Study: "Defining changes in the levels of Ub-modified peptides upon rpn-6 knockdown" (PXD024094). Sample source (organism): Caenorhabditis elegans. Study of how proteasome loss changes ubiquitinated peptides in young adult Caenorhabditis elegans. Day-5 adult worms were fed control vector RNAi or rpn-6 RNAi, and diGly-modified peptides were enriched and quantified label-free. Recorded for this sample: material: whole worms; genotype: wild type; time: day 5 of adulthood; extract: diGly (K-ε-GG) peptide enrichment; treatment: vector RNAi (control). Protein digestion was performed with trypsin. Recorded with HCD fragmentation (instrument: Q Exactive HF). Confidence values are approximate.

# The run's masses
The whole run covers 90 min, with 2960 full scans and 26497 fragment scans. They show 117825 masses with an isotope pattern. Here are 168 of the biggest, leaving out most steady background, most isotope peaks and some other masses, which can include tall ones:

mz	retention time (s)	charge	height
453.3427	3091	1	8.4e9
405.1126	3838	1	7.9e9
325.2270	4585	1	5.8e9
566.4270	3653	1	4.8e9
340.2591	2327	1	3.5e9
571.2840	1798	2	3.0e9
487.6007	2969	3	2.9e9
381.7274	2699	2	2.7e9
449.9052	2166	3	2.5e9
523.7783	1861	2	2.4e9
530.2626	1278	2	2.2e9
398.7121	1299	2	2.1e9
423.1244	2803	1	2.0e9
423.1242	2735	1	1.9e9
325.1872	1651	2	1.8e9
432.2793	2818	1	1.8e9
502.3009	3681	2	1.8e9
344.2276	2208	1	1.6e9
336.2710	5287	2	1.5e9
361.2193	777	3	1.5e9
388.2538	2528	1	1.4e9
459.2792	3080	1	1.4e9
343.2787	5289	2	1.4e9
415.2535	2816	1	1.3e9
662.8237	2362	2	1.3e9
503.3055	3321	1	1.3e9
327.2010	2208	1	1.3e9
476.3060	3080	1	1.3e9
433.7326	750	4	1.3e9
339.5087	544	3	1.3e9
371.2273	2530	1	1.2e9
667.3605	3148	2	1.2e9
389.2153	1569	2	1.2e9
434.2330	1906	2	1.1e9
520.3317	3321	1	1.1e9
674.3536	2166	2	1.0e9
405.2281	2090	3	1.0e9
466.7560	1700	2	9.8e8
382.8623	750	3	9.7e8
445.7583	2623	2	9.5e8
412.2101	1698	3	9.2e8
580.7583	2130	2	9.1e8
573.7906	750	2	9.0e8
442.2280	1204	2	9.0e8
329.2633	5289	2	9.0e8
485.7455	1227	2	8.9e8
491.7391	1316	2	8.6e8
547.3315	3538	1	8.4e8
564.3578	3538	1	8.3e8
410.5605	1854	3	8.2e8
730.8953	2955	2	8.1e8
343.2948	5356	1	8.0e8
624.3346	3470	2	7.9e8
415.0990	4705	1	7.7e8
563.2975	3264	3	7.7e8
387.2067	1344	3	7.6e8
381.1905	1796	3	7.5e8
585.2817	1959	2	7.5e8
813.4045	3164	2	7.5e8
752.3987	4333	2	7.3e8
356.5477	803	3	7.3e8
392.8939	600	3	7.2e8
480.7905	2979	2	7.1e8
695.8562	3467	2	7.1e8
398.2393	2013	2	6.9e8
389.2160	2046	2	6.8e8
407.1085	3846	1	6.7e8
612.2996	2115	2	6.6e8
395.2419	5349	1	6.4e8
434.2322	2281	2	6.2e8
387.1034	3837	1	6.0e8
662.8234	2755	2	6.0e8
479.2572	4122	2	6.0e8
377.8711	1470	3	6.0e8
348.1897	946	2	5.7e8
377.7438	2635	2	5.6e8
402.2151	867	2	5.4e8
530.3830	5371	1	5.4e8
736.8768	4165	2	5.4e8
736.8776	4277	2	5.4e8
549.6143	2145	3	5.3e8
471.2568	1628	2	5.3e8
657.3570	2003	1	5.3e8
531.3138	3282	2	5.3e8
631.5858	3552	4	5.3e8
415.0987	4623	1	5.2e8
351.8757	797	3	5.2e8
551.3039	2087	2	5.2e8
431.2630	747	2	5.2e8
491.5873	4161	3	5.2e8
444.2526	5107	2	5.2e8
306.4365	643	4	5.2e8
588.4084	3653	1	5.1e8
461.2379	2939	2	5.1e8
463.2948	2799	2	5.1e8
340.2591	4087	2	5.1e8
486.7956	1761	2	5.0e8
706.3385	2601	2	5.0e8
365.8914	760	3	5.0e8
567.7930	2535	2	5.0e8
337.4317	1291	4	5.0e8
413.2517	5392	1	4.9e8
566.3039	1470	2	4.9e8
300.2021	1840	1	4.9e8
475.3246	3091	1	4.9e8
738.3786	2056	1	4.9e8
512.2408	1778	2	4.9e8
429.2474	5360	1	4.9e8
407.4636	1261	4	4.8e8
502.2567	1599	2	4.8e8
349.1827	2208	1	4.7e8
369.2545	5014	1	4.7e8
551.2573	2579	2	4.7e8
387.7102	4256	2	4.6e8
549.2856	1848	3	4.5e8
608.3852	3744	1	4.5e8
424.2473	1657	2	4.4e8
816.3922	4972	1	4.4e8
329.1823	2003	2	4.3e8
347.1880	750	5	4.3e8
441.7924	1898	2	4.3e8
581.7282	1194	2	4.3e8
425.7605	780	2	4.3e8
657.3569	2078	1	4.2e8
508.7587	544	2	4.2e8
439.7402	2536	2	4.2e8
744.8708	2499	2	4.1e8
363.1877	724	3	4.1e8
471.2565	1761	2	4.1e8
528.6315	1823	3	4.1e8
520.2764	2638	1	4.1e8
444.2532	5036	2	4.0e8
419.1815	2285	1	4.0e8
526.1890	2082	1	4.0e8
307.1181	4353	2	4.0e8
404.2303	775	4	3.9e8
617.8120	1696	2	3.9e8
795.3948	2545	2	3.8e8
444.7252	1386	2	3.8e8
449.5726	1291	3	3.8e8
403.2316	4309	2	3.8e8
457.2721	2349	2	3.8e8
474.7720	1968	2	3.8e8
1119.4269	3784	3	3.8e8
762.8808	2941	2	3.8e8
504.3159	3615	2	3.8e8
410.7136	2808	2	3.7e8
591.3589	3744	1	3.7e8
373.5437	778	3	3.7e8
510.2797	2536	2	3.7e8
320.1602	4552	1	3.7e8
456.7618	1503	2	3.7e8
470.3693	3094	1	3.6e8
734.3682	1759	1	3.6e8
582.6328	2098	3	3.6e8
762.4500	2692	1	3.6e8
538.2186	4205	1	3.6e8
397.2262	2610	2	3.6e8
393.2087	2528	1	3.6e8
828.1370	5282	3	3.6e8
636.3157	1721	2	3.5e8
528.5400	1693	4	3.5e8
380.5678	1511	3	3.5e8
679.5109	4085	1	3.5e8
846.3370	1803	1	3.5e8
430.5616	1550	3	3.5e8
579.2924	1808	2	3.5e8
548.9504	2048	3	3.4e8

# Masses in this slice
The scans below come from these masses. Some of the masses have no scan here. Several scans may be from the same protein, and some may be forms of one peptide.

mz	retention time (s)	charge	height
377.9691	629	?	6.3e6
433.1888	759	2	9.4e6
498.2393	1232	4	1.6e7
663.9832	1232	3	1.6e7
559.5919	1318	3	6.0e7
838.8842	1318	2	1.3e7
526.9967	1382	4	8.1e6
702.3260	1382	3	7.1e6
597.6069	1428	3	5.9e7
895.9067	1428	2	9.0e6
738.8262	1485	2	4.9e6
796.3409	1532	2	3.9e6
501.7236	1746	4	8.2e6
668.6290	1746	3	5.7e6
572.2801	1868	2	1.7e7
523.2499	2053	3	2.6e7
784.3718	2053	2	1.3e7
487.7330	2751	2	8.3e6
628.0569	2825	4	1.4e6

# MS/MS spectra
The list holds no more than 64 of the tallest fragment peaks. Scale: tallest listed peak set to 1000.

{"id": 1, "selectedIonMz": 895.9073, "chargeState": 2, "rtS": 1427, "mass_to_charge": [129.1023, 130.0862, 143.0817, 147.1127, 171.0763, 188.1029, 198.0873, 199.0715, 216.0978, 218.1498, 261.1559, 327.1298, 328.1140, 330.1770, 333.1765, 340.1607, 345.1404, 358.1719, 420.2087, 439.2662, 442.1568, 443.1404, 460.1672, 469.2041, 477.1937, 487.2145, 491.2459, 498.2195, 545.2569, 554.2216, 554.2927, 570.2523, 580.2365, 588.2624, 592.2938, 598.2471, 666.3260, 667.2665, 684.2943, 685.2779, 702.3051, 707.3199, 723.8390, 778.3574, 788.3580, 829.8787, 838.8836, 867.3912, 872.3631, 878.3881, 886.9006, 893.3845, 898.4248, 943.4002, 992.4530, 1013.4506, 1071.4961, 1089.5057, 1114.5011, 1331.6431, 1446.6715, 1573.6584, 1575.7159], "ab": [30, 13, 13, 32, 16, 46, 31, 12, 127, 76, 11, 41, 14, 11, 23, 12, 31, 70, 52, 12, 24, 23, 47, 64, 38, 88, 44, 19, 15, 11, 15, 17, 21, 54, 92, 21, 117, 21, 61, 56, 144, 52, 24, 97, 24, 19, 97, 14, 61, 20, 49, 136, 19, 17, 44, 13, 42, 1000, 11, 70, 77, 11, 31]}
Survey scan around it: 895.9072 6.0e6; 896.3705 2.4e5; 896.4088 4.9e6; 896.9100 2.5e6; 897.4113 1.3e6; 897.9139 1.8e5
Assignments:
- 147.1127: y1 +K
- 218.1498: y2 +A
- 333.1765: y3 +D
- 420.2087: y4 +S
- 491.2459: y5 +A
- 592.2938: y6 +T
- 707.3199: y7 +D
- 778.3574: y8 +A
- 893.3845: y9 +D
- 992.4530: y10 +V
- 1089.5057: y11 +P
- 545.2569: y11²⁺
- 1331.6431: y12 +K[+114.0429]
- 666.3260: y12²⁺
- 1446.6715: y13 +D
- 723.8390: y13²⁺
- 1575.7159: y14 +E
- 788.3580: y14²⁺
- 838.8836: y15²⁺ +T
- 216.0978: b2 +NT
- 345.1404: b3 +E
- 460.1672: b4 +D
- 702.3051: b5 +K[+114.0429]
- 898.4248: b7 +PV
- 1013.4506: b8 +D
- 1573.6584: b14
- 129.1023: y1-H2O
- 130.0862: y1-NH3
- 1071.4961: y11-H2O
- 829.8787: y15-H2O²⁺
- 198.0873: b2-H2O
- 199.0715: b2-NH3
- 327.1298: b3-H2O
- 328.1140: b3-NH3
- 442.1568: b4-H2O
- 443.1404: b4-NH3
- 684.2943: b5-H2O
- 685.2779: b5-NH3
- 498.2195: b8-H2O²⁺
- 188.1029: a2
- 886.9006: p-H2O²⁺
- 330.1770: int(DK[+114.0429]-CO)
- 358.1719: int(DK[+114.0429])
- 439.2662: int(K[+114.0429]PV)
- 469.2041: int(EDK[+114.0429]-H2O)
- 487.2145: int(EDK[+114.0429])
- 554.2927: int(DK[+114.0429]PV)
- 588.2624: int(TEDK[+114.0429])
Peptide call: NTEDK[+114.0429]PVDADTASDAK
Confidence: 0.99

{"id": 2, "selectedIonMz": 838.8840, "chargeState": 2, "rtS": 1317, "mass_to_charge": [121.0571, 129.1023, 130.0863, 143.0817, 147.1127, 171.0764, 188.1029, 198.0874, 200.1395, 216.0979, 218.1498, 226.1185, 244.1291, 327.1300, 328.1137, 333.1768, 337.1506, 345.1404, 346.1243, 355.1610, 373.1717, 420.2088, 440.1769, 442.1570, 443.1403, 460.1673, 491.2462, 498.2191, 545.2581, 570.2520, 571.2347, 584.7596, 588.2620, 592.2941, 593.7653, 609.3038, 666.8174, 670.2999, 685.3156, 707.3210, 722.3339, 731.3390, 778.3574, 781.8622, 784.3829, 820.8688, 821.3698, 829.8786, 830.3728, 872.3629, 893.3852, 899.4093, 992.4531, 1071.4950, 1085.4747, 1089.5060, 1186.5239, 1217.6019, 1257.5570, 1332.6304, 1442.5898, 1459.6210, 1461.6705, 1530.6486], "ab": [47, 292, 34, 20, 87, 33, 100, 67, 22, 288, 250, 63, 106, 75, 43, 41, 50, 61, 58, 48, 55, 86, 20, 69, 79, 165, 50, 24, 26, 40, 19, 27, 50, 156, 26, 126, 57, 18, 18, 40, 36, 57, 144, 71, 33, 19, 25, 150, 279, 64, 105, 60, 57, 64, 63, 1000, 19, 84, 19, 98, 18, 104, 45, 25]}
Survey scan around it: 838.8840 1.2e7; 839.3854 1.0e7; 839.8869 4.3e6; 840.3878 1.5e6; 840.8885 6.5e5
Against scan 1, this peptide measures about 114.05 Da lighter. Recurring here: that scan's y5, y6, y7, y8, y9, y10, y11 and y11²⁺. Shifted by that mass: that scan's b5 to 588.2620, b7 to 784.3829, b8 to 899.4093, b14 to 1459.6210, y12 to 1217.6019.
Assignments:
- 147.1127: y1 +K
- 218.1498: y2 +A
- 333.1768: y3 +D
- 420.2088: y4 +S
- 491.2462: y5 +A
- 592.2941: y6 +T
- 707.3210: y7 +D
- 778.3574: y8 +A
- 893.3852: y9 +D
- 992.4531: y10 +V
- 1089.5060: y11 +P
- 545.2581: y11²⁺
- 1217.6019: y12 +K
- 609.3038: y12²⁺
- 1332.6304: y13 +D
- 666.8174: y13²⁺
- 1461.6705: y14 +E
- 731.3390: y14²⁺
- 781.8622: y15²⁺ +T
- 216.0979: b2 +NT
- 345.1404: b3 +E
- 460.1673: b4 +D
- 588.2620: b5 +K
- 685.3156: b6 +P
- 784.3829: b7 +V
- 899.4093: b8 +D
- 1085.4747: b10 +AD
- 1186.5239: b11 +T
- 593.7653: b11²⁺
- 1257.5570: b12 +A
- 1459.6210: b14 +SD
- 1530.6486: b15 +A
- 129.1023: y1-H2O
- 130.0863: y1-NH3
- 200.1395: y2-H2O
- 1071.4950: y11-H2O
- 722.3339: y14-H2O²⁺
- 198.0874: b2-H2O
- 327.1300: b3-H2O
- 328.1137: b3-NH3
- 442.1570: b4-H2O
- 443.1403: b4-NH3
- 570.2520: b5-H2O
- 571.2347: b5-NH3
- 584.7596: b11-H2O²⁺
- 1442.5898: b14-NH3
- 188.1029: a2
- 829.8786: p-H2O²⁺
- 830.3728: p-NH3²⁺
- 244.1291: int(DK)
- 346.1243: int(TED)
- 355.1610: int(EDK-H2O)
- 373.1717: int(EDK)
- 498.2191: int(PVDAD)
Peptide call: NTEDKPVDADTASDAK
Confidence: 0.99

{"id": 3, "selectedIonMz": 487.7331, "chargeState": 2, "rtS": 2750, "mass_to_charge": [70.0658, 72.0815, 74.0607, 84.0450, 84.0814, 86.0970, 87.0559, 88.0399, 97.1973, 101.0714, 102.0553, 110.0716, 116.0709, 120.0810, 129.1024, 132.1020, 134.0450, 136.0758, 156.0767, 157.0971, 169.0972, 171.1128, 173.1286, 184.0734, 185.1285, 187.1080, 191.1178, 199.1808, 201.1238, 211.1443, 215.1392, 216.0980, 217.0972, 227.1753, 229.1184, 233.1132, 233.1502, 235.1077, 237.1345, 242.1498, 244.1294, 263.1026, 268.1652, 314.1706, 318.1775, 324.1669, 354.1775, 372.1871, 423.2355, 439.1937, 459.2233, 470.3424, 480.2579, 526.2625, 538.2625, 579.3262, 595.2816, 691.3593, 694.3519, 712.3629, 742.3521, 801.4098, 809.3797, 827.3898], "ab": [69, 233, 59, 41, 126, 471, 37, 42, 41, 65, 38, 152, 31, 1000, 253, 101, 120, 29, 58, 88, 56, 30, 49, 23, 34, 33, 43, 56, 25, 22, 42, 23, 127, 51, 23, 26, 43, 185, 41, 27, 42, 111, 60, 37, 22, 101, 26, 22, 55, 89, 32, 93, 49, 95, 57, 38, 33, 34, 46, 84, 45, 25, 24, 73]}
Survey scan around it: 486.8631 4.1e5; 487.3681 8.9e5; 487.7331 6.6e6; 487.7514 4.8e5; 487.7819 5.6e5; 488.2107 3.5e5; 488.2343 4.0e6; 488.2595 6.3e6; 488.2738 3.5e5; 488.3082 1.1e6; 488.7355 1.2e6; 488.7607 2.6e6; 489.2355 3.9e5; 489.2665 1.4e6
Assignments:
- 134.0450: y1 +D
- 233.1132: y2 +V
- 526.2625: y5 +HVG
- 712.3629: y7 +SV
- 827.3898: y8 +D
- 263.1026: b2 +FD
- 742.3521: b7
- 694.3519: y7-H2O
- 809.3797: y8-H2O
- 235.1077: a2
- 129.1024: int(VG-CO)
- 157.0971: int(VG)
- 169.0972: int(SV-H2O)
- 187.1080: int(SV)
- 237.1345: int(VH)
- 324.1669: int(SVH)
- 423.2355: int(SVHV)
- 439.1937: int(DSVH)
- 72.0815: immonium V
- 88.0399: immonium D
- 110.0716: immonium H
- 120.0810: immonium F
Peptide call: FDSVHVGVD
Confidence: 0.65
Alternative assignments: something else (confidence 0.35)

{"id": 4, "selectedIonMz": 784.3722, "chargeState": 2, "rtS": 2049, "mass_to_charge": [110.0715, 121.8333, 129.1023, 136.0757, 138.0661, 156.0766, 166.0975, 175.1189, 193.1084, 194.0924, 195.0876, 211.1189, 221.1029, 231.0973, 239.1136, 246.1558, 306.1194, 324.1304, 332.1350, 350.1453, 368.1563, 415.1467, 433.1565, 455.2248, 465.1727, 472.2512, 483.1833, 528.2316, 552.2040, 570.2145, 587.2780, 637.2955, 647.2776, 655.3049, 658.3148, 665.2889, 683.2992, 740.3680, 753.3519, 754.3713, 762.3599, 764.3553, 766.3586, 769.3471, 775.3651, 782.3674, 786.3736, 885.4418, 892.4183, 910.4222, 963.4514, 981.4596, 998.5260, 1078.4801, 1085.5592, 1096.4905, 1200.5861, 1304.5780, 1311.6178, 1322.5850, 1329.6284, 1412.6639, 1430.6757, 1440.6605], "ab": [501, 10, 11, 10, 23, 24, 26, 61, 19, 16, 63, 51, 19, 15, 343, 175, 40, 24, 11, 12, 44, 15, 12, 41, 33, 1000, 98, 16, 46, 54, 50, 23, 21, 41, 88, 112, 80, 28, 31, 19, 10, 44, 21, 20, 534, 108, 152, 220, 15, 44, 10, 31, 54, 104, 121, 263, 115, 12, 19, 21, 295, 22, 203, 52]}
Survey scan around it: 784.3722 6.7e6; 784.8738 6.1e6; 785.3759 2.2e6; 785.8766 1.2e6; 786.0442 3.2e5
Assignments:
- 175.1189: y1 +R
- 246.1558: y2 +A
- 472.2512: y4 +PE
- 587.2780: y5 +D
- 658.3148: y6 +A
- 786.3736: y7 +Q
- 885.4418: y8 +V
- 998.5260: y9 +I
- 1085.5592: y10 +S
- 1200.5861: y11 +D
- 1329.6284: y12 +E
- 1430.6757: y13 +T
- 239.1136: b2 +HT
- 368.1563: b3 +E
- 483.1833: b4 +D
- 570.2145: b5 +S
- 683.2992: b6 +I
- 782.3674: b7 +V
- 910.4222: b8 +Q
- 981.4596: b9 +A
- 1096.4905: b10 +D
- 1322.5850: b12 +PE
- 455.2248: y4-NH3
- 769.3471: y7-NH3
- 1311.6178: y12-H2O
- 1412.6639: y13-H2O
- 221.1029: b2-H2O
- 350.1453: b3-H2O
- 465.1727: b4-H2O
- 552.2040: b5-H2O
- 665.2889: b6-H2O
- 764.3553: b7-H2O
- 892.4183: b8-H2O
- 963.4514: b9-H2O
- 1078.4801: b10-H2O
- 1304.5780: b12-H2O
- 211.1189: a2
- 655.3049: a6
- 754.3713: a7
- 775.3651: p-H2O²⁺
- 231.0973: int(TE)
- 433.1565: int(TEDS)
- 110.0715: immonium H
Peptide call: HTEDSIVQADPEAR
Confidence: 0.99

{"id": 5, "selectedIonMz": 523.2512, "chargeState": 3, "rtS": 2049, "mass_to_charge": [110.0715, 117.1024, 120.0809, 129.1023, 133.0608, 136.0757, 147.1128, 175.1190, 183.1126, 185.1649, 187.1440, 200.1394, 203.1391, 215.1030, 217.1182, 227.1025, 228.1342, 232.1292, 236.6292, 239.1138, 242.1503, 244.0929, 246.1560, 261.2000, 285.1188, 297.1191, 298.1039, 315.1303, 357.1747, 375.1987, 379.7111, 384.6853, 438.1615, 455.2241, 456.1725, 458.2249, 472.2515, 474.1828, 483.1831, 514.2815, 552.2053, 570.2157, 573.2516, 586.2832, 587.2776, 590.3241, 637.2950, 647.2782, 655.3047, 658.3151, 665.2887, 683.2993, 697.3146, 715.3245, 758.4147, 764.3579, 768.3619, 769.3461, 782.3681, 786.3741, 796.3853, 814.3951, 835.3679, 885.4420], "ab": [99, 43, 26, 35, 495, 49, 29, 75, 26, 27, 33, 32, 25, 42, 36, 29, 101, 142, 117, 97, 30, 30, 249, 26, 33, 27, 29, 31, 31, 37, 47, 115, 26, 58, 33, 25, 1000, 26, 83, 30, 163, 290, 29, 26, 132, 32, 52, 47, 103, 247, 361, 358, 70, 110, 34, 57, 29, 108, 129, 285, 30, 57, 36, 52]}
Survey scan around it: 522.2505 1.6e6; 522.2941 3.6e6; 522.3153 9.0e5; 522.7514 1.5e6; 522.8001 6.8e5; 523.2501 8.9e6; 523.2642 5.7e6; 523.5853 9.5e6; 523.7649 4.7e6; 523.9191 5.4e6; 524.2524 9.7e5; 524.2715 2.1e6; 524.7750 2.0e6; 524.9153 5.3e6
Same neutral mass as scan 4, in a different charge state and at about the same time. The peaks in common include that scan's b7, y1, y2, y4, y5, y6, y7 and y8.
Assignments:
- 175.1190: y1 +R
- 246.1560: y2 +A
- 375.1987: y3 +E
- 472.2515: y4 +P
- 236.6292: y4²⁺
- 587.2776: y5 +D
- 658.3151: y6 +A
- 786.3741: y7 +Q
- 885.4420: y8 +V
- 239.1138: b2 +HT
- 483.1831: b4 +ED
- 570.2157: b5 +S
- 683.2993: b6 +I
- 782.3681: b7 +V
- 697.3146: b13²⁺
- 455.2241: y4-NH3
- 768.3619: y7-H2O
- 769.3461: y7-NH3
- 384.6853: y7-H2O²⁺
- 552.2053: b5-H2O
- 665.2887: b6-H2O
- 764.3579: b7-H2O
- 655.3047: a6
- 200.1394: int(VQ-CO)
- 227.1025: int(PE)
- 228.1342: int(VQ)
- 315.1303: int(QAD)
- 110.0715: immonium H
Peptide call: HTEDSIVQADPEAR
Confidence: 0.99

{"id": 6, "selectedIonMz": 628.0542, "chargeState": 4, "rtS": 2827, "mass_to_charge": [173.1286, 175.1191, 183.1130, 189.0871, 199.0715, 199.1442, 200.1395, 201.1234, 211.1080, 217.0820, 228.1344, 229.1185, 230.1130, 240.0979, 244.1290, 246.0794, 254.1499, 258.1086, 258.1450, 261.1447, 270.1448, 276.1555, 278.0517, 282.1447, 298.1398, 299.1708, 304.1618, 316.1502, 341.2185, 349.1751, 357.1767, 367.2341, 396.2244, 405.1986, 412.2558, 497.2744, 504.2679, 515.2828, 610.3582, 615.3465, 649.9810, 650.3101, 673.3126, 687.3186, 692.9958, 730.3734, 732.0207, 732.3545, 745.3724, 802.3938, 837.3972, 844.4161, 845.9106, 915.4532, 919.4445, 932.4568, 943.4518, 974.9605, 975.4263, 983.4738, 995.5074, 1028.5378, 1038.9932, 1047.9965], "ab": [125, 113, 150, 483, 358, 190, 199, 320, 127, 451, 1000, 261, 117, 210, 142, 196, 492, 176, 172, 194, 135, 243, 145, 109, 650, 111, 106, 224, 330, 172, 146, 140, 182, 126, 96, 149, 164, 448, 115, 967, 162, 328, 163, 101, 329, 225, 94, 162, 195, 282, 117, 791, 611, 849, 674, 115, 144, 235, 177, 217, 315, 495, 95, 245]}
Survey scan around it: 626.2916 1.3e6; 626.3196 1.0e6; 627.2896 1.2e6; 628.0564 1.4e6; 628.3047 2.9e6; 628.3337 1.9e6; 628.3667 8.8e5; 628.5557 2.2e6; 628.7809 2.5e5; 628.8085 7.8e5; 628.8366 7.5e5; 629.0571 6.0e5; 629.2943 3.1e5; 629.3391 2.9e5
Assignments:
- 276.1555: y2 +EK
- 405.1986: y3 +E
- 504.2679: y4 +V
- 932.4568: y8
- 745.3724: y13²⁺
- 802.3938: y14²⁺ +N
- 845.9106: y15²⁺ +S
- 919.4445: y16²⁺ +F
- 983.4738: y17²⁺ +Q
- 1047.9965: y18²⁺ +E
- 732.0207: y19³⁺ +V
- 217.0820: b2 +DT
- 316.1502: b3 +V
- 258.1450: y2-H2O
- 837.3972: y15-NH3²⁺
- 974.9605: y17-NH3²⁺
- 1038.9932: y18-H2O²⁺
- 199.0715: b2-H2O
- 298.1398: b3-H2O
- 189.0871: a2
- 357.1767: int(VEQ)
- 515.2828: int(EKKE)
- 732.3545: y19³⁺ M+1
Peptide call: DTVVEQFSNGDEKKEEAVVEEK
Confidence: 0.99

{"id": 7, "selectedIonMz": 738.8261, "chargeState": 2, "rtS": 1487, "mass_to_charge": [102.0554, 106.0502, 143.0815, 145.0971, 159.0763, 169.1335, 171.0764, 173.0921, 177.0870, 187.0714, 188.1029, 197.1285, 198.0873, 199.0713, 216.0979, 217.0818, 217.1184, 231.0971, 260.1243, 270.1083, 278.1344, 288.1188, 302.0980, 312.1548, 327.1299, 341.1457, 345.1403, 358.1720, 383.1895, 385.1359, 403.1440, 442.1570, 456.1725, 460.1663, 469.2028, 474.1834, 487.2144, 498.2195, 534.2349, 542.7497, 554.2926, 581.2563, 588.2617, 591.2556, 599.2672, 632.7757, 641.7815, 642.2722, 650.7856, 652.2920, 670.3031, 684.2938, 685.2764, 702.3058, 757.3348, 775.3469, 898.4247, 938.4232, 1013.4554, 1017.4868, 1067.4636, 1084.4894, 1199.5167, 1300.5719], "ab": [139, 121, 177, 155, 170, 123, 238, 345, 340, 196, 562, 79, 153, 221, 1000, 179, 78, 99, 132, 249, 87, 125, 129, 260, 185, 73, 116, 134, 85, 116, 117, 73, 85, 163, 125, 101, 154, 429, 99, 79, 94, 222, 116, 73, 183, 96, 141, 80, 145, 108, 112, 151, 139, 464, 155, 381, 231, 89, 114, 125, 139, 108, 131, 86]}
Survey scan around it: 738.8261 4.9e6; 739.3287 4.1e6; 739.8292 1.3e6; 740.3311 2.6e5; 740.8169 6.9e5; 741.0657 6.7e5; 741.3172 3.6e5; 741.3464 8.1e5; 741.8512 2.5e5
Compared with scan 1, the neutral mass is about 314.16 Da lighter. Shared peaks include that scan's b2, b3, b4, b5, b7 and b8. Moved by the same mass: that scan's y4 to 106.0502 (y1 here), y5 to 177.0870 (y2 here), y6 to 278.1344 (y3 here), y11 to 775.3469 (y8 here), y12 to 1017.4868 (y9 here).
Assignments:
- 106.0502: y1 +S
- 177.0870: y2 +A
- 278.1344: y3 +T
- 775.3469: y8
- 1017.4868: y9 +K[+114.0429]
- 216.0979: b2 +NT
- 345.1403: b3 +E
- 460.1663: b4 +D
- 702.3058: b5 +K[+114.0429]
- 898.4247: b7 +PV
- 1013.4554: b8 +D
- 1084.4894: b9 +A
- 542.7497: b9²⁺
- 1199.5167: b10 +D
- 1300.5719: b11 +T
- 650.7856: b11²⁺
- 159.0763: y2-H2O
- 260.1243: y3-H2O
- 757.3348: y8-H2O
- 198.0873: b2-H2O
- 199.0713: b2-NH3
- 327.1299: b3-H2O
- 442.1570: b4-H2O
- 684.2938: b5-H2O
- 685.2764: b5-NH3
- 1067.4636: b9-NH3
- 534.2349: b9-NH3²⁺
- 591.2556: b10-H2O²⁺
- 641.7815: b11-H2O²⁺
- 642.2722: b11-NH3²⁺
- 188.1029: a2
- 145.0971: int(TA-CO)
- 169.1335: int(PV-CO)
- 173.0921: int(TA)
- 187.0714: int(DA)
- 197.1285: int(PV)
- 217.0818: int(DT)
- 231.0971: int(TE)
- 270.1083: int(ADT-H2O)
- 288.1188: int(ADT)
- 302.0980: int(DAD)
- 312.1548: int(PVD)
- 358.1720: int(DK[+114.0429])
- 383.1895: int(PVDA)
- 403.1440: int(DADT)
- 469.2028: int(EDK[+114.0429]-H2O)
- 487.2144: int(EDK[+114.0429])
- 498.2195: int(PVDAD)
- 554.2926: int(DK[+114.0429]PV)
- 588.2617: int(TEDK[+114.0429])
- 599.2672: int(PVDADT)
- 102.0554: immonium E
Peptide call: NTEDK[+114.0429]PVDADTAS
Confidence: 0.99

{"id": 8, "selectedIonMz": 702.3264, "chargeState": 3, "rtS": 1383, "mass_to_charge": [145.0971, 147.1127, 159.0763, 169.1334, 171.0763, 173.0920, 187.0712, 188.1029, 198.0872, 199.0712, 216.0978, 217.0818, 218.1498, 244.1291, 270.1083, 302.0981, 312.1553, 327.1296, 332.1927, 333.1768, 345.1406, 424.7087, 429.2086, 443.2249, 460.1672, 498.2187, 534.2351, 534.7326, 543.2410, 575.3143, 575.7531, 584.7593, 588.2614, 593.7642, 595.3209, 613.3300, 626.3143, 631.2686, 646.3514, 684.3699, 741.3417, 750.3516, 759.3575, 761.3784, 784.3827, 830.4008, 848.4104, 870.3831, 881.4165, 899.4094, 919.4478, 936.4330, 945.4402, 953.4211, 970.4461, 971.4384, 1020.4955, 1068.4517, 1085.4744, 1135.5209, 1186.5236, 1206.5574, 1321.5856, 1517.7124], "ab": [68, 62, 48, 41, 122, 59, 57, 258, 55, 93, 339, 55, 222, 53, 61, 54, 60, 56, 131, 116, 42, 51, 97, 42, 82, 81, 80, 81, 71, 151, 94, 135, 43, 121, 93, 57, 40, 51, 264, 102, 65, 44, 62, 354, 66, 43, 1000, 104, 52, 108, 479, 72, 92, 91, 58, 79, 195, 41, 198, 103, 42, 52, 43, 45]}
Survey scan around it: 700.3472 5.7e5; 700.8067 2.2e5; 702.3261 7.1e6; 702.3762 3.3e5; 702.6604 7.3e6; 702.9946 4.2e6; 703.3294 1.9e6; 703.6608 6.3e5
Relative to scan 1, the neutral mass is about 314.16 Da heavier. Shared peaks include scan 1's b2, b3, b4, y1, y2 and y3. Shifted by that mass, divided by the ion's charge: scan 1's y14²⁺ to 945.4402 (y17²⁺ here).
Assignments:
- 147.1127: y1 +K
- 218.1498: y2 +A
- 333.1768: y3 +D
- 575.3143: y4 +K[+114.0429]
- 646.3514: y5 +A
- 761.3784: y6 +D
- 848.4104: y7 +S
- 424.7087: y7²⁺
- 919.4478: y8 +A
- 1020.4955: y9 +T
- 1135.5209: y10 +D
- 1206.5574: y11 +A
- 1321.5856: y12 +D
- 1517.7124: y14 +PV
- 759.3575: y14²⁺
- 945.4402: y17²⁺ +EDK
- 216.0978: b2 +NT
- 345.1406: b3 +E
- 460.1672: b4 +D
- 588.2614: b5 +K
- 784.3827: b7 +PV
- 899.4094: b8 +D
- 970.4461: b9 +A
- 1085.4744: b10 +D
- 543.2410: b10²⁺
- 1186.5236: b11 +T
- 593.7642: b11²⁺
- 830.4008: y7-H2O
- 750.3516: y14-H2O²⁺
- 936.4330: y17-H2O²⁺
- 198.0872: b2-H2O
- 199.0712: b2-NH3
- 327.1296: b3-H2O
- 953.4211: b9-NH3
- 1068.4517: b10-NH3
- 534.2351: b10-H2O²⁺
- 534.7326: b10-NH3²⁺
- 584.7593: b11-H2O²⁺
- 188.1029: a2
- 145.0971: int(TA-CO)
- 159.0763: int(AS)
- 173.0920: int(TA)
- 187.0712: int(DA)
- 217.0818: int(DT)
- 244.1291: int(DK)
- 302.0981: int(DAD)
- 312.1553: int(PVD)
- 429.2086: int(DAK[+114.0429])
- 498.2187: int(PVDAD)
Peptide call: NTEDKPVDADTASDAK[+114.0429]DAK
Confidence: 0.99

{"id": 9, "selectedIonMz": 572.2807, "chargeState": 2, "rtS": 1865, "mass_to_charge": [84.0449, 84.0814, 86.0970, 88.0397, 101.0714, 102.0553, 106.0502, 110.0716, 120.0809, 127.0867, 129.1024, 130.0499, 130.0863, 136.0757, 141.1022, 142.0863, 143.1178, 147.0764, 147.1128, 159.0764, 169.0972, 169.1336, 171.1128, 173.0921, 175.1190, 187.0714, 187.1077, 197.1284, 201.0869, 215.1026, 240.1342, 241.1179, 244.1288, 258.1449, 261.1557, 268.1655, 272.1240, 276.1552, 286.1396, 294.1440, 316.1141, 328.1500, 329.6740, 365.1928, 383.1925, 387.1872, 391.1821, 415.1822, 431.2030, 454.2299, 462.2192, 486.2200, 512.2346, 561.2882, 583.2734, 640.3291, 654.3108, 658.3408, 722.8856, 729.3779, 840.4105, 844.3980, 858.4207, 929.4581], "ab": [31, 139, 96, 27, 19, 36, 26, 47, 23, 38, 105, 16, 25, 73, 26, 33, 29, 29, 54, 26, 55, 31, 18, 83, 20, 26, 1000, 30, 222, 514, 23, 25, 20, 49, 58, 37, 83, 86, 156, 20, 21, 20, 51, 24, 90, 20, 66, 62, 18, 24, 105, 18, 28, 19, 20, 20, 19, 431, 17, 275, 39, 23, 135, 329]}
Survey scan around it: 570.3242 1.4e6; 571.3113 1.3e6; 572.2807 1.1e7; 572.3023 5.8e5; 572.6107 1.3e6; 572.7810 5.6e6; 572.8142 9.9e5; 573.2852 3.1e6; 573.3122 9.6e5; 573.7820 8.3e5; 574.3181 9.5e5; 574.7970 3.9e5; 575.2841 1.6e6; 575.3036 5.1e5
Assignments:
- 147.1128: y1 +K
- 276.1552: y2 +E
- 391.1821: y3 +D
- 462.2192: y4 +A
- 561.2882: y5 +V
- 658.3408: y6 +P
- 329.6740: y6²⁺
- 729.3779: y7 +A
- 365.1928: y7²⁺
- 858.4207: y8 +E
- 929.4581: y9 +A
- 215.1026: b2 +DV
- 286.1396: b3 +A
- 415.1822: b4 +E
- 486.2200: b5 +A
- 583.2734: b6 +P
- 129.1024: y1-H2O
- 130.0863: y1-NH3
- 640.3291: y6-H2O
- 840.4105: y8-H2O
- 88.0397: a1
- 187.1077: a2
- 258.1449: a3
- 387.1872: a4
- 141.1022: int(AP-CO)
- 143.1178: int(VA-CO)
- 159.0764: int(AD-CO)
- 169.0972: int(AP)
- 169.1336: int(PV-CO)
- 171.1128: int(VA)
- 173.0921: int(AE-CO)
- 187.0714: int(AD)
- 197.1284: int(PV)
- 201.0869: int(AE)
- 268.1655: int(APV)
- 272.1240: int(AEA)
- 316.1141: int(ADE)
- 383.1925: int(PVAD)
- 512.2346: int(PVADE)
- 84.0449: immonium E-H2O
- 84.0814: immonium K-NH3
- 102.0553: immonium E
Peptide call: DVAEAPVADEK
Confidence: 0.99

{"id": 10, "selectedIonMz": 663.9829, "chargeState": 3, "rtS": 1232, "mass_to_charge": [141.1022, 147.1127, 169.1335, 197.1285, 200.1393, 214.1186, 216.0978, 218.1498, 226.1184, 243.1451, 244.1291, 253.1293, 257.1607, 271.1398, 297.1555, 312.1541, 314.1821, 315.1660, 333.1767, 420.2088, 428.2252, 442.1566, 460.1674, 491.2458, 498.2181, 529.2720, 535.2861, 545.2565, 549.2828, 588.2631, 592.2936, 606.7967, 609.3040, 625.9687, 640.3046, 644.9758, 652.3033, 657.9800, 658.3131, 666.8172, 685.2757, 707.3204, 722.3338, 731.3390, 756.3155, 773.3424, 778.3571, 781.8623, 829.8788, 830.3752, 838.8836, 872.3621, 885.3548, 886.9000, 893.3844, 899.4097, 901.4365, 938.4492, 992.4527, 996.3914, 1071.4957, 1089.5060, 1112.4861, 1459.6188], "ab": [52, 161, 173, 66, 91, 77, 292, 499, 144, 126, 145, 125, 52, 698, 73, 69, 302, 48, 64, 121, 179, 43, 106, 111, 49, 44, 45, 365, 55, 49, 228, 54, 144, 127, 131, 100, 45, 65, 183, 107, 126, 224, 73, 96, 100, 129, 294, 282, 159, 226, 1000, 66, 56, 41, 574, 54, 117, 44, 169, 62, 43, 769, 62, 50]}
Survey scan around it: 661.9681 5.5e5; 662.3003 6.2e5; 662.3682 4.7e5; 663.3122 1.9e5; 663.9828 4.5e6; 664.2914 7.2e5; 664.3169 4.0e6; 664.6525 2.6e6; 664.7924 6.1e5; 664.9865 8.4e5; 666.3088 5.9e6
Against scan 1, the neutral mass is about 199.13 Da heavier. Recurring here: that scan's y5, y6, y7, y8, y9, y10, y11 and y11²⁺. Shifted by that mass: that scan's b5 to 901.4365 (b7 here).
Assignments:
- 147.1127: y1 +K
- 218.1498: y2 +A
- 333.1767: y3 +D
- 420.2088: y4 +S
- 491.2458: y5 +A
- 592.2936: y6 +T
- 707.3204: y7 +D
- 778.3571: y8 +A
- 893.3844: y9 +D
- 992.4527: y10 +V
- 1089.5060: y11 +P
- 545.2565: y11²⁺
- 609.3040: y12²⁺ +K
- 666.8172: y13²⁺ +D
- 731.3390: y14²⁺ +E
- 781.8623: y15²⁺ +T
- 838.8836: y16²⁺ +N
- 314.1821: b2 +AK[+114.0429]
- 428.2252: b3 +N
- 529.2720: b4 +T
- 658.3131: b5 +E
- 773.3424: b6 +D
- 901.4365: b7 +K
- 549.2828: b9²⁺ +PV
- 606.7967: b10²⁺ +D
- 886.9000: b16²⁺
- 200.1393: y2-H2O
- 315.1660: y3-H2O
- 1071.4957: y11-H2O
- 722.3338: y14-H2O²⁺
- 829.8788: y16-H2O²⁺
- 830.3752: y16-NH3²⁺
- 297.1555: b2-NH3
- 640.3046: b5-H2O
- 756.3155: b6-NH3
- 657.9800: p-H2O³⁺
- 169.1335: int(PV-CO)
- 197.1285: int(PV)
- 216.0978: int(NT)
- 244.1291: int(DK)
- 312.1541: int(PVD)
- 460.1674: int(NTED)
- 498.2181: int(PVDAD)
Peptide call: AK[+114.0429]NTEDKPVDADTASDAK
Confidence: 0.99

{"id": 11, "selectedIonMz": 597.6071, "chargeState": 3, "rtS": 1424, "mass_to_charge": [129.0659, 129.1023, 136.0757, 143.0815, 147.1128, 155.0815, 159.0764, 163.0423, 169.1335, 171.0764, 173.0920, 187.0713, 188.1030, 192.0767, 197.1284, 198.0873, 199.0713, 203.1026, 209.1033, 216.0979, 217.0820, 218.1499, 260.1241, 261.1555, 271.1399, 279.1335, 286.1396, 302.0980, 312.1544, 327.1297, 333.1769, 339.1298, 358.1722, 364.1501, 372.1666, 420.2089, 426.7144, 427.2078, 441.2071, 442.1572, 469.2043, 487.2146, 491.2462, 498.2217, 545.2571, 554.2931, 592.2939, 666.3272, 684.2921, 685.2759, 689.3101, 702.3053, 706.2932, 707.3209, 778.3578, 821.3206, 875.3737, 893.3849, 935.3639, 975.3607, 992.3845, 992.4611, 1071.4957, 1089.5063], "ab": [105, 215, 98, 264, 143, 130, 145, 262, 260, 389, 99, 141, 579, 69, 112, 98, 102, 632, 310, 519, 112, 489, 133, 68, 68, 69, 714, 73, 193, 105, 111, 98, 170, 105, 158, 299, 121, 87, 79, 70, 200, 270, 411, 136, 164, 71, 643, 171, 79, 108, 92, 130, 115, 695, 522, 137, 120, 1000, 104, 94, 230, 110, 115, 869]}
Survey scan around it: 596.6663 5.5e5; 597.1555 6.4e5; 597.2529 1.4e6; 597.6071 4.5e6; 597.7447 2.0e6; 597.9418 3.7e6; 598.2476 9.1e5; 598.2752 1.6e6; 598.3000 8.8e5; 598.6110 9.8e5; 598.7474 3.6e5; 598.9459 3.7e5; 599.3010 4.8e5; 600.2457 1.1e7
The same neutral mass as scan 1, at another charge and at about the same time. Recurring here: scan 1's y6, y7, y8, y9, y10, y11, y11²⁺ and y12²⁺.
Assignments:
- 147.1128: y1 +K
- 218.1499: y2 +A
- 333.1769: y3 +D
- 420.2089: y4 +S
- 491.2462: y5 +A
- 592.2939: y6 +T
- 707.3209: y7 +D
- 778.3578: y8 +A
- 893.3849: y9 +D
- 992.4611: y10 +V
- 1089.5063: y11 +P
- 545.2571: y11²⁺
- 666.3272: y12²⁺ +K[+114.0429]
- 216.0979: b2 +NT
- 702.3053: b5 +EDK[+114.0429]
- 129.1023: y1-H2O
- 689.3101: y7-H2O
- 875.3737: y9-H2O
- 1071.4957: y11-H2O
- 198.0873: b2-H2O
- 199.0713: b2-NH3
- 327.1297: b3-H2O
- 442.1572: b4-H2O
- 684.2921: b5-H2O
- 685.2759: b5-NH3
- 441.2071: b7-NH3²⁺
- 498.2217: b8-H2O²⁺
- 188.1030: a2
- 155.0815: int(TA-H2O)
- 159.0764: int(AS)
- 169.1335: int(PV-CO)
- 173.0920: int(TA)
- 187.0713: int(DA)
- 197.1284: int(PV)
- 217.0820: int(DT)
- 260.1241: int(TAS)
- 286.1396: int(VDA)
- 302.0980: int(DAD)
- 312.1544: int(PVD)
- 358.1722: int(DK[+114.0429])
- 469.2043: int(EDK[+114.0429]-H2O)
- 487.2146: int(EDK[+114.0429])
- 554.2931: int(DK[+114.0429]PV)
Peptide call: NTEDK[+114.0429]PVDADTASDAK
Confidence: 0.99

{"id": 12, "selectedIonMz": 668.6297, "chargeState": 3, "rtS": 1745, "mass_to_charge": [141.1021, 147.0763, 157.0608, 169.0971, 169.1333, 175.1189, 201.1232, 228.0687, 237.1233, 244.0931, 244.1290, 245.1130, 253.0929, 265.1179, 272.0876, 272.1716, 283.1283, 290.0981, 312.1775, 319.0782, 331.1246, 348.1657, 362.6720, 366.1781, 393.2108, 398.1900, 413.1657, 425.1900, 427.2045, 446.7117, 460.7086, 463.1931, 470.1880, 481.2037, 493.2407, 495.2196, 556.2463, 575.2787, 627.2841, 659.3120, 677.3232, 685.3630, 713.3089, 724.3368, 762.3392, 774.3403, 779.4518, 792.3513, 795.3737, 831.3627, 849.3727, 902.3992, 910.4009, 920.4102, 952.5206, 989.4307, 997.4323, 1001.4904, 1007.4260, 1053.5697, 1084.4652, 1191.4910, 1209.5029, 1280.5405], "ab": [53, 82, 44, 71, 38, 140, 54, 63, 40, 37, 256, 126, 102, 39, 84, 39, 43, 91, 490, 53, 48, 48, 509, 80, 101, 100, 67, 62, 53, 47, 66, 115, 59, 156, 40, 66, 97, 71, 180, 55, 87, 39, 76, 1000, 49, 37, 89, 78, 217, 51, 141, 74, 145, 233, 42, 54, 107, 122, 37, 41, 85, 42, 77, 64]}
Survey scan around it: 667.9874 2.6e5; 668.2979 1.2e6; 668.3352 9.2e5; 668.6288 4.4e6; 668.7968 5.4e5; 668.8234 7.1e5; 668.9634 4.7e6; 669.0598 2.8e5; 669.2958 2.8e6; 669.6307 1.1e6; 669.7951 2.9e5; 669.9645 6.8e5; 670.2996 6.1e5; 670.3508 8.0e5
Assignments:
- 175.1189: y1 +R
- 312.1775: y2 +H
- 427.2045: y3 +D
- 556.2463: y4 +E
- 627.2841: y5 +A
- 724.3368: y6 +P
- 362.6720: y6²⁺
- 795.3737: y7 +A
- 398.1900: y7²⁺
- 910.4009: y8 +D
- 997.4323: y9 +S
- 1084.4652: y10 +S
- 762.3392: y15²⁺
- 366.1781: b3 +EVH
- 481.2037: b4 +D
- 677.3232: b6 +PV
- 792.3513: b7 +D
- 849.3727: b8 +G
- 425.1900: b8²⁺
- 920.4102: b9 +A
- 460.7086: b9²⁺
- 1209.5029: b12 +SSD
- 1280.5405: b13 +A
- 348.1657: b3-H2O
- 463.1931: b4-H2O
- 659.3120: b6-H2O
- 774.3403: b7-H2O
- 831.3627: b8-H2O
- 902.3992: b9-H2O
- 989.4307: b10-H2O
- 495.2196: b10-H2O²⁺
- 1191.4910: b12-H2O
- 201.1232: a2
- 141.1021: int(AP-CO)
- 169.0971: int(AP)
- 244.0931: int(DGA)
- 253.0929: int(HD)
- 272.0876: int(SSD-H2O)
- 290.0981: int(SSD)
- 331.1246: int(DGAS)
- 413.1657: int(PAED)
Peptide call: EVHDPVDGASSDAPAEDHR
Confidence: 0.99

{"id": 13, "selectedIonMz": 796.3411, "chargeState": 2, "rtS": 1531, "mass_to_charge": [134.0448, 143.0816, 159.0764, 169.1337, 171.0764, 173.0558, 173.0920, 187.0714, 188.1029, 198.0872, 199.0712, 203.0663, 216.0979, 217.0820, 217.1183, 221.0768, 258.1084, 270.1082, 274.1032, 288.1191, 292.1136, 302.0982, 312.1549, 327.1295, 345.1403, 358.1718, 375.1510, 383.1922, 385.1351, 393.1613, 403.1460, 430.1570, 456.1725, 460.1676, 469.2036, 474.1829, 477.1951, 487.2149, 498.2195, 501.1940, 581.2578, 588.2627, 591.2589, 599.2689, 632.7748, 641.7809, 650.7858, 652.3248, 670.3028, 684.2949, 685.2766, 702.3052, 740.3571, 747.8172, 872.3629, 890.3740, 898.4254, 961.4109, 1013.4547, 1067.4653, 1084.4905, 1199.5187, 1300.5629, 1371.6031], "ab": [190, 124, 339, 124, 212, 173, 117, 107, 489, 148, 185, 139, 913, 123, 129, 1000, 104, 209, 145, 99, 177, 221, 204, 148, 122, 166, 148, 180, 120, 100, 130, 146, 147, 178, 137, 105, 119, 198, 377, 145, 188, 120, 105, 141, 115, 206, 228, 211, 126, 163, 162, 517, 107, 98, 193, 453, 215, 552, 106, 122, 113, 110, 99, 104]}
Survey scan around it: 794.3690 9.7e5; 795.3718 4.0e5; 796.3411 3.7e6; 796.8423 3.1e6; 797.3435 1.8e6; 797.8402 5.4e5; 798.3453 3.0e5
Against scan 7, the neutral mass is about 115.03 Da heavier. The peaks in common include that scan's b4, b5, b7, b8, b9, b10, b11 and b11²⁺. Moved by the same mass: that scan's y1 to 221.0768 (y2 here), y2 to 292.1136 (y3 here), y3 to 393.1613 (y4 here), y8 to 890.3740 (y9 here).
Assignments:
- 134.0448: y1 +D
- 221.0768: y2 +S
- 292.1136: y3 +A
- 393.1613: y4 +T
- 890.3740: y9
- 216.0979: b2 +NT
- 345.1403: b3 +E
- 460.1676: b4 +D
- 702.3052: b5 +K[+114.0429]
- 898.4254: b7 +PV
- 1013.4547: b8 +D
- 1084.4905: b9 +A
- 1199.5187: b10 +D
- 1300.5629: b11 +T
- 650.7858: b11²⁺
- 1371.6031: b12 +A
- 203.0663: y2-H2O
- 274.1032: y3-H2O
- 375.1510: y4-H2O
- 872.3629: y9-H2O
- 198.0872: b2-H2O
- 199.0712: b2-NH3
- 327.1295: b3-H2O
- 684.2949: b5-H2O
- 685.2766: b5-NH3
- 498.2195: b8-H2O²⁺
- 1067.4653: b9-NH3
- 591.2589: b10-H2O²⁺
- 641.7809: b11-H2O²⁺
- 188.1029: a2
- 159.0764: int(AS)
- 173.0920: int(TA)
- 187.0714: int(DA)
- 217.0820: int(DT)
- 270.1082: int(ADT-H2O)
- 288.1191: int(ADT)
- 302.0982: int(DAD)
- 312.1549: int(PVD)
- 358.1718: int(DK[+114.0429])
- 383.1922: int(PVDA)
- 403.1460: int(DADT)
- 469.2036: int(EDK[+114.0429]-H2O)
- 487.2149: int(EDK[+114.0429])
- 588.2627: int(TEDK[+114.0429])
- 599.2689: int(PVDADT)
Peptide call: NTEDK[+114.0429]PVDADTASD
Confidence: 0.99

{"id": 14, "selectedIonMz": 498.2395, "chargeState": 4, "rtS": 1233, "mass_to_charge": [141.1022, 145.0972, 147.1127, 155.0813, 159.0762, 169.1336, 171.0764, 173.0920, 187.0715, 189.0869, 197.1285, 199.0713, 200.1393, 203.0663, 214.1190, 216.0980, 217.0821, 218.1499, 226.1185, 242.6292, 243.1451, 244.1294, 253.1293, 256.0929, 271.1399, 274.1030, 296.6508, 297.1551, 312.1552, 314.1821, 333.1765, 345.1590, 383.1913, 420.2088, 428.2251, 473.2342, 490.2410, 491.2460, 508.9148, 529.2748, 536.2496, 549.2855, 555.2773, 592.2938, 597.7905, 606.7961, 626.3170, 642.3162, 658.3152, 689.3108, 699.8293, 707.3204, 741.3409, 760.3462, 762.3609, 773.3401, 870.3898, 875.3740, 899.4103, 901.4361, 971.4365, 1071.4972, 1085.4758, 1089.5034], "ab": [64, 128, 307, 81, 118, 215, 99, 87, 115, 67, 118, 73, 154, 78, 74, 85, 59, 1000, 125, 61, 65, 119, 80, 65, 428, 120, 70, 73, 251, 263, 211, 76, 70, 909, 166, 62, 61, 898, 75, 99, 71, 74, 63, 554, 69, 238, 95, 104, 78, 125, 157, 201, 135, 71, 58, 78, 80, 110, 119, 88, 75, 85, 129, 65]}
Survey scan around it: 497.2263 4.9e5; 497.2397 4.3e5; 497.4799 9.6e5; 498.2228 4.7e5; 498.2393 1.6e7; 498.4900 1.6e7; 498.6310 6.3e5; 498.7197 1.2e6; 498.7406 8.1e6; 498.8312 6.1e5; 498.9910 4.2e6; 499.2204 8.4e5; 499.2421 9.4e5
The same neutral mass as scan 10, in a different charge state and at about the same time. The peaks in common include that scan's y1, y2, y3, y4, y5, y6, y7 and y11.
Assignments:
- 147.1127: y1 +K
- 218.1499: y2 +A
- 333.1765: y3 +D
- 420.2088: y4 +S
- 491.2460: y5 +A
- 592.2938: y6 +T
- 296.6508: y6²⁺
- 707.3204: y7 +D
- 1089.5034: y11
- 314.1821: b2 +AK[+114.0429]
- 428.2251: b3 +N
- 529.2748: b4 +T
- 658.3152: b5 +E
- 773.3401: b6 +D
- 901.4361: b7 +K
- 549.2855: b9²⁺ +PV
- 606.7961: b10²⁺ +D
- 642.3162: b11²⁺ +A
- 699.8293: b12²⁺ +D
- 200.1393: y2-H2O
- 473.2342: y5-H2O
- 689.3108: y7-H2O
- 345.1590: y7-H2O²⁺
- 760.3462: y8-H2O
- 875.3740: y9-H2O
- 1071.4972: y11-H2O
- 536.2496: y11-H2O²⁺
- 297.1551: b2-NH3
- 597.7905: b10-H2O²⁺
- 741.3409: b13-H2O²⁺
- 145.0972: int(TA-CO)
- 155.0813: int(TA-H2O)
- 159.0762: int(AS)
- 169.1336: int(PV-CO)
- 173.0920: int(TA)
- 187.0715: int(DA)
- 189.0869: int(DT-CO)
- 197.1285: int(PV)
- 199.0713: int(DT-H2O)
- 203.0663: int(SD)
- 216.0980: int(NT)
- 217.0821: int(DT)
- 244.1294: int(DK)
- 256.0929: int(ASD-H2O)
- 274.1030: int(ASD)
- 312.1552: int(PVD)
- 383.1913: int(PVDA)
Peptide call: AK[+114.0429]NTEDKPVDADTASDAK
Confidence: 0.99

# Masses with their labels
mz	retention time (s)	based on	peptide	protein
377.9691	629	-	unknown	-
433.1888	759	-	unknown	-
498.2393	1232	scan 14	AK[+114.0429]NTEDKPVDADTASDAK	lec-2
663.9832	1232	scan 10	AK[+114.0429]NTEDKPVDADTASDAK	lec-2
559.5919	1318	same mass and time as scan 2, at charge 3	NTEDKPVDADTASDAK	lec-2
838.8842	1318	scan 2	NTEDKPVDADTASDAK	lec-2
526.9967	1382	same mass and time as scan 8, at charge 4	NTEDKPVDADTASDAK[+114.0429]DAK	lec-2
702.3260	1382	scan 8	NTEDKPVDADTASDAK[+114.0429]DAK	lec-2
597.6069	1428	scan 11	NTEDK[+114.0429]PVDADTASDAK	lec-2
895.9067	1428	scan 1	NTEDK[+114.0429]PVDADTASDAK	lec-2
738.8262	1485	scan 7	NTEDK[+114.0429]PVDADTAS	lec-2
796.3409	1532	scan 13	NTEDK[+114.0429]PVDADTASD	lec-2
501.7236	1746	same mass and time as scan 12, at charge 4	EVHDPVDGASSDAPAEDHR	lec-2
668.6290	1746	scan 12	EVHDPVDGASSDAPAEDHR	lec-2
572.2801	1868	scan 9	DVAEAPVADEK	lec-2
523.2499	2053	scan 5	HTEDSIVQADPEAR	lec-2
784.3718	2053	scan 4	HTEDSIVQADPEAR	lec-2
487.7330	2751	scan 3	FDSVHVGVD (uncertain)	lec-2, if the peptide is right
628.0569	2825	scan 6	DTVVEQFSNGDEKKEEAVVEEK	lec-2

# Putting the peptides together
- Scans 1, 2, 4, 5, 6, 7, 8, 9, 10, 11, 12, 13 and 14: 9 peptides of 32 kDa GBP (lec-2, Q20684). These scans cover residues 22-42, 73-94, 138-148, 181-194 and 421-439 of its 1245 residues. Scan 3 may belong here too.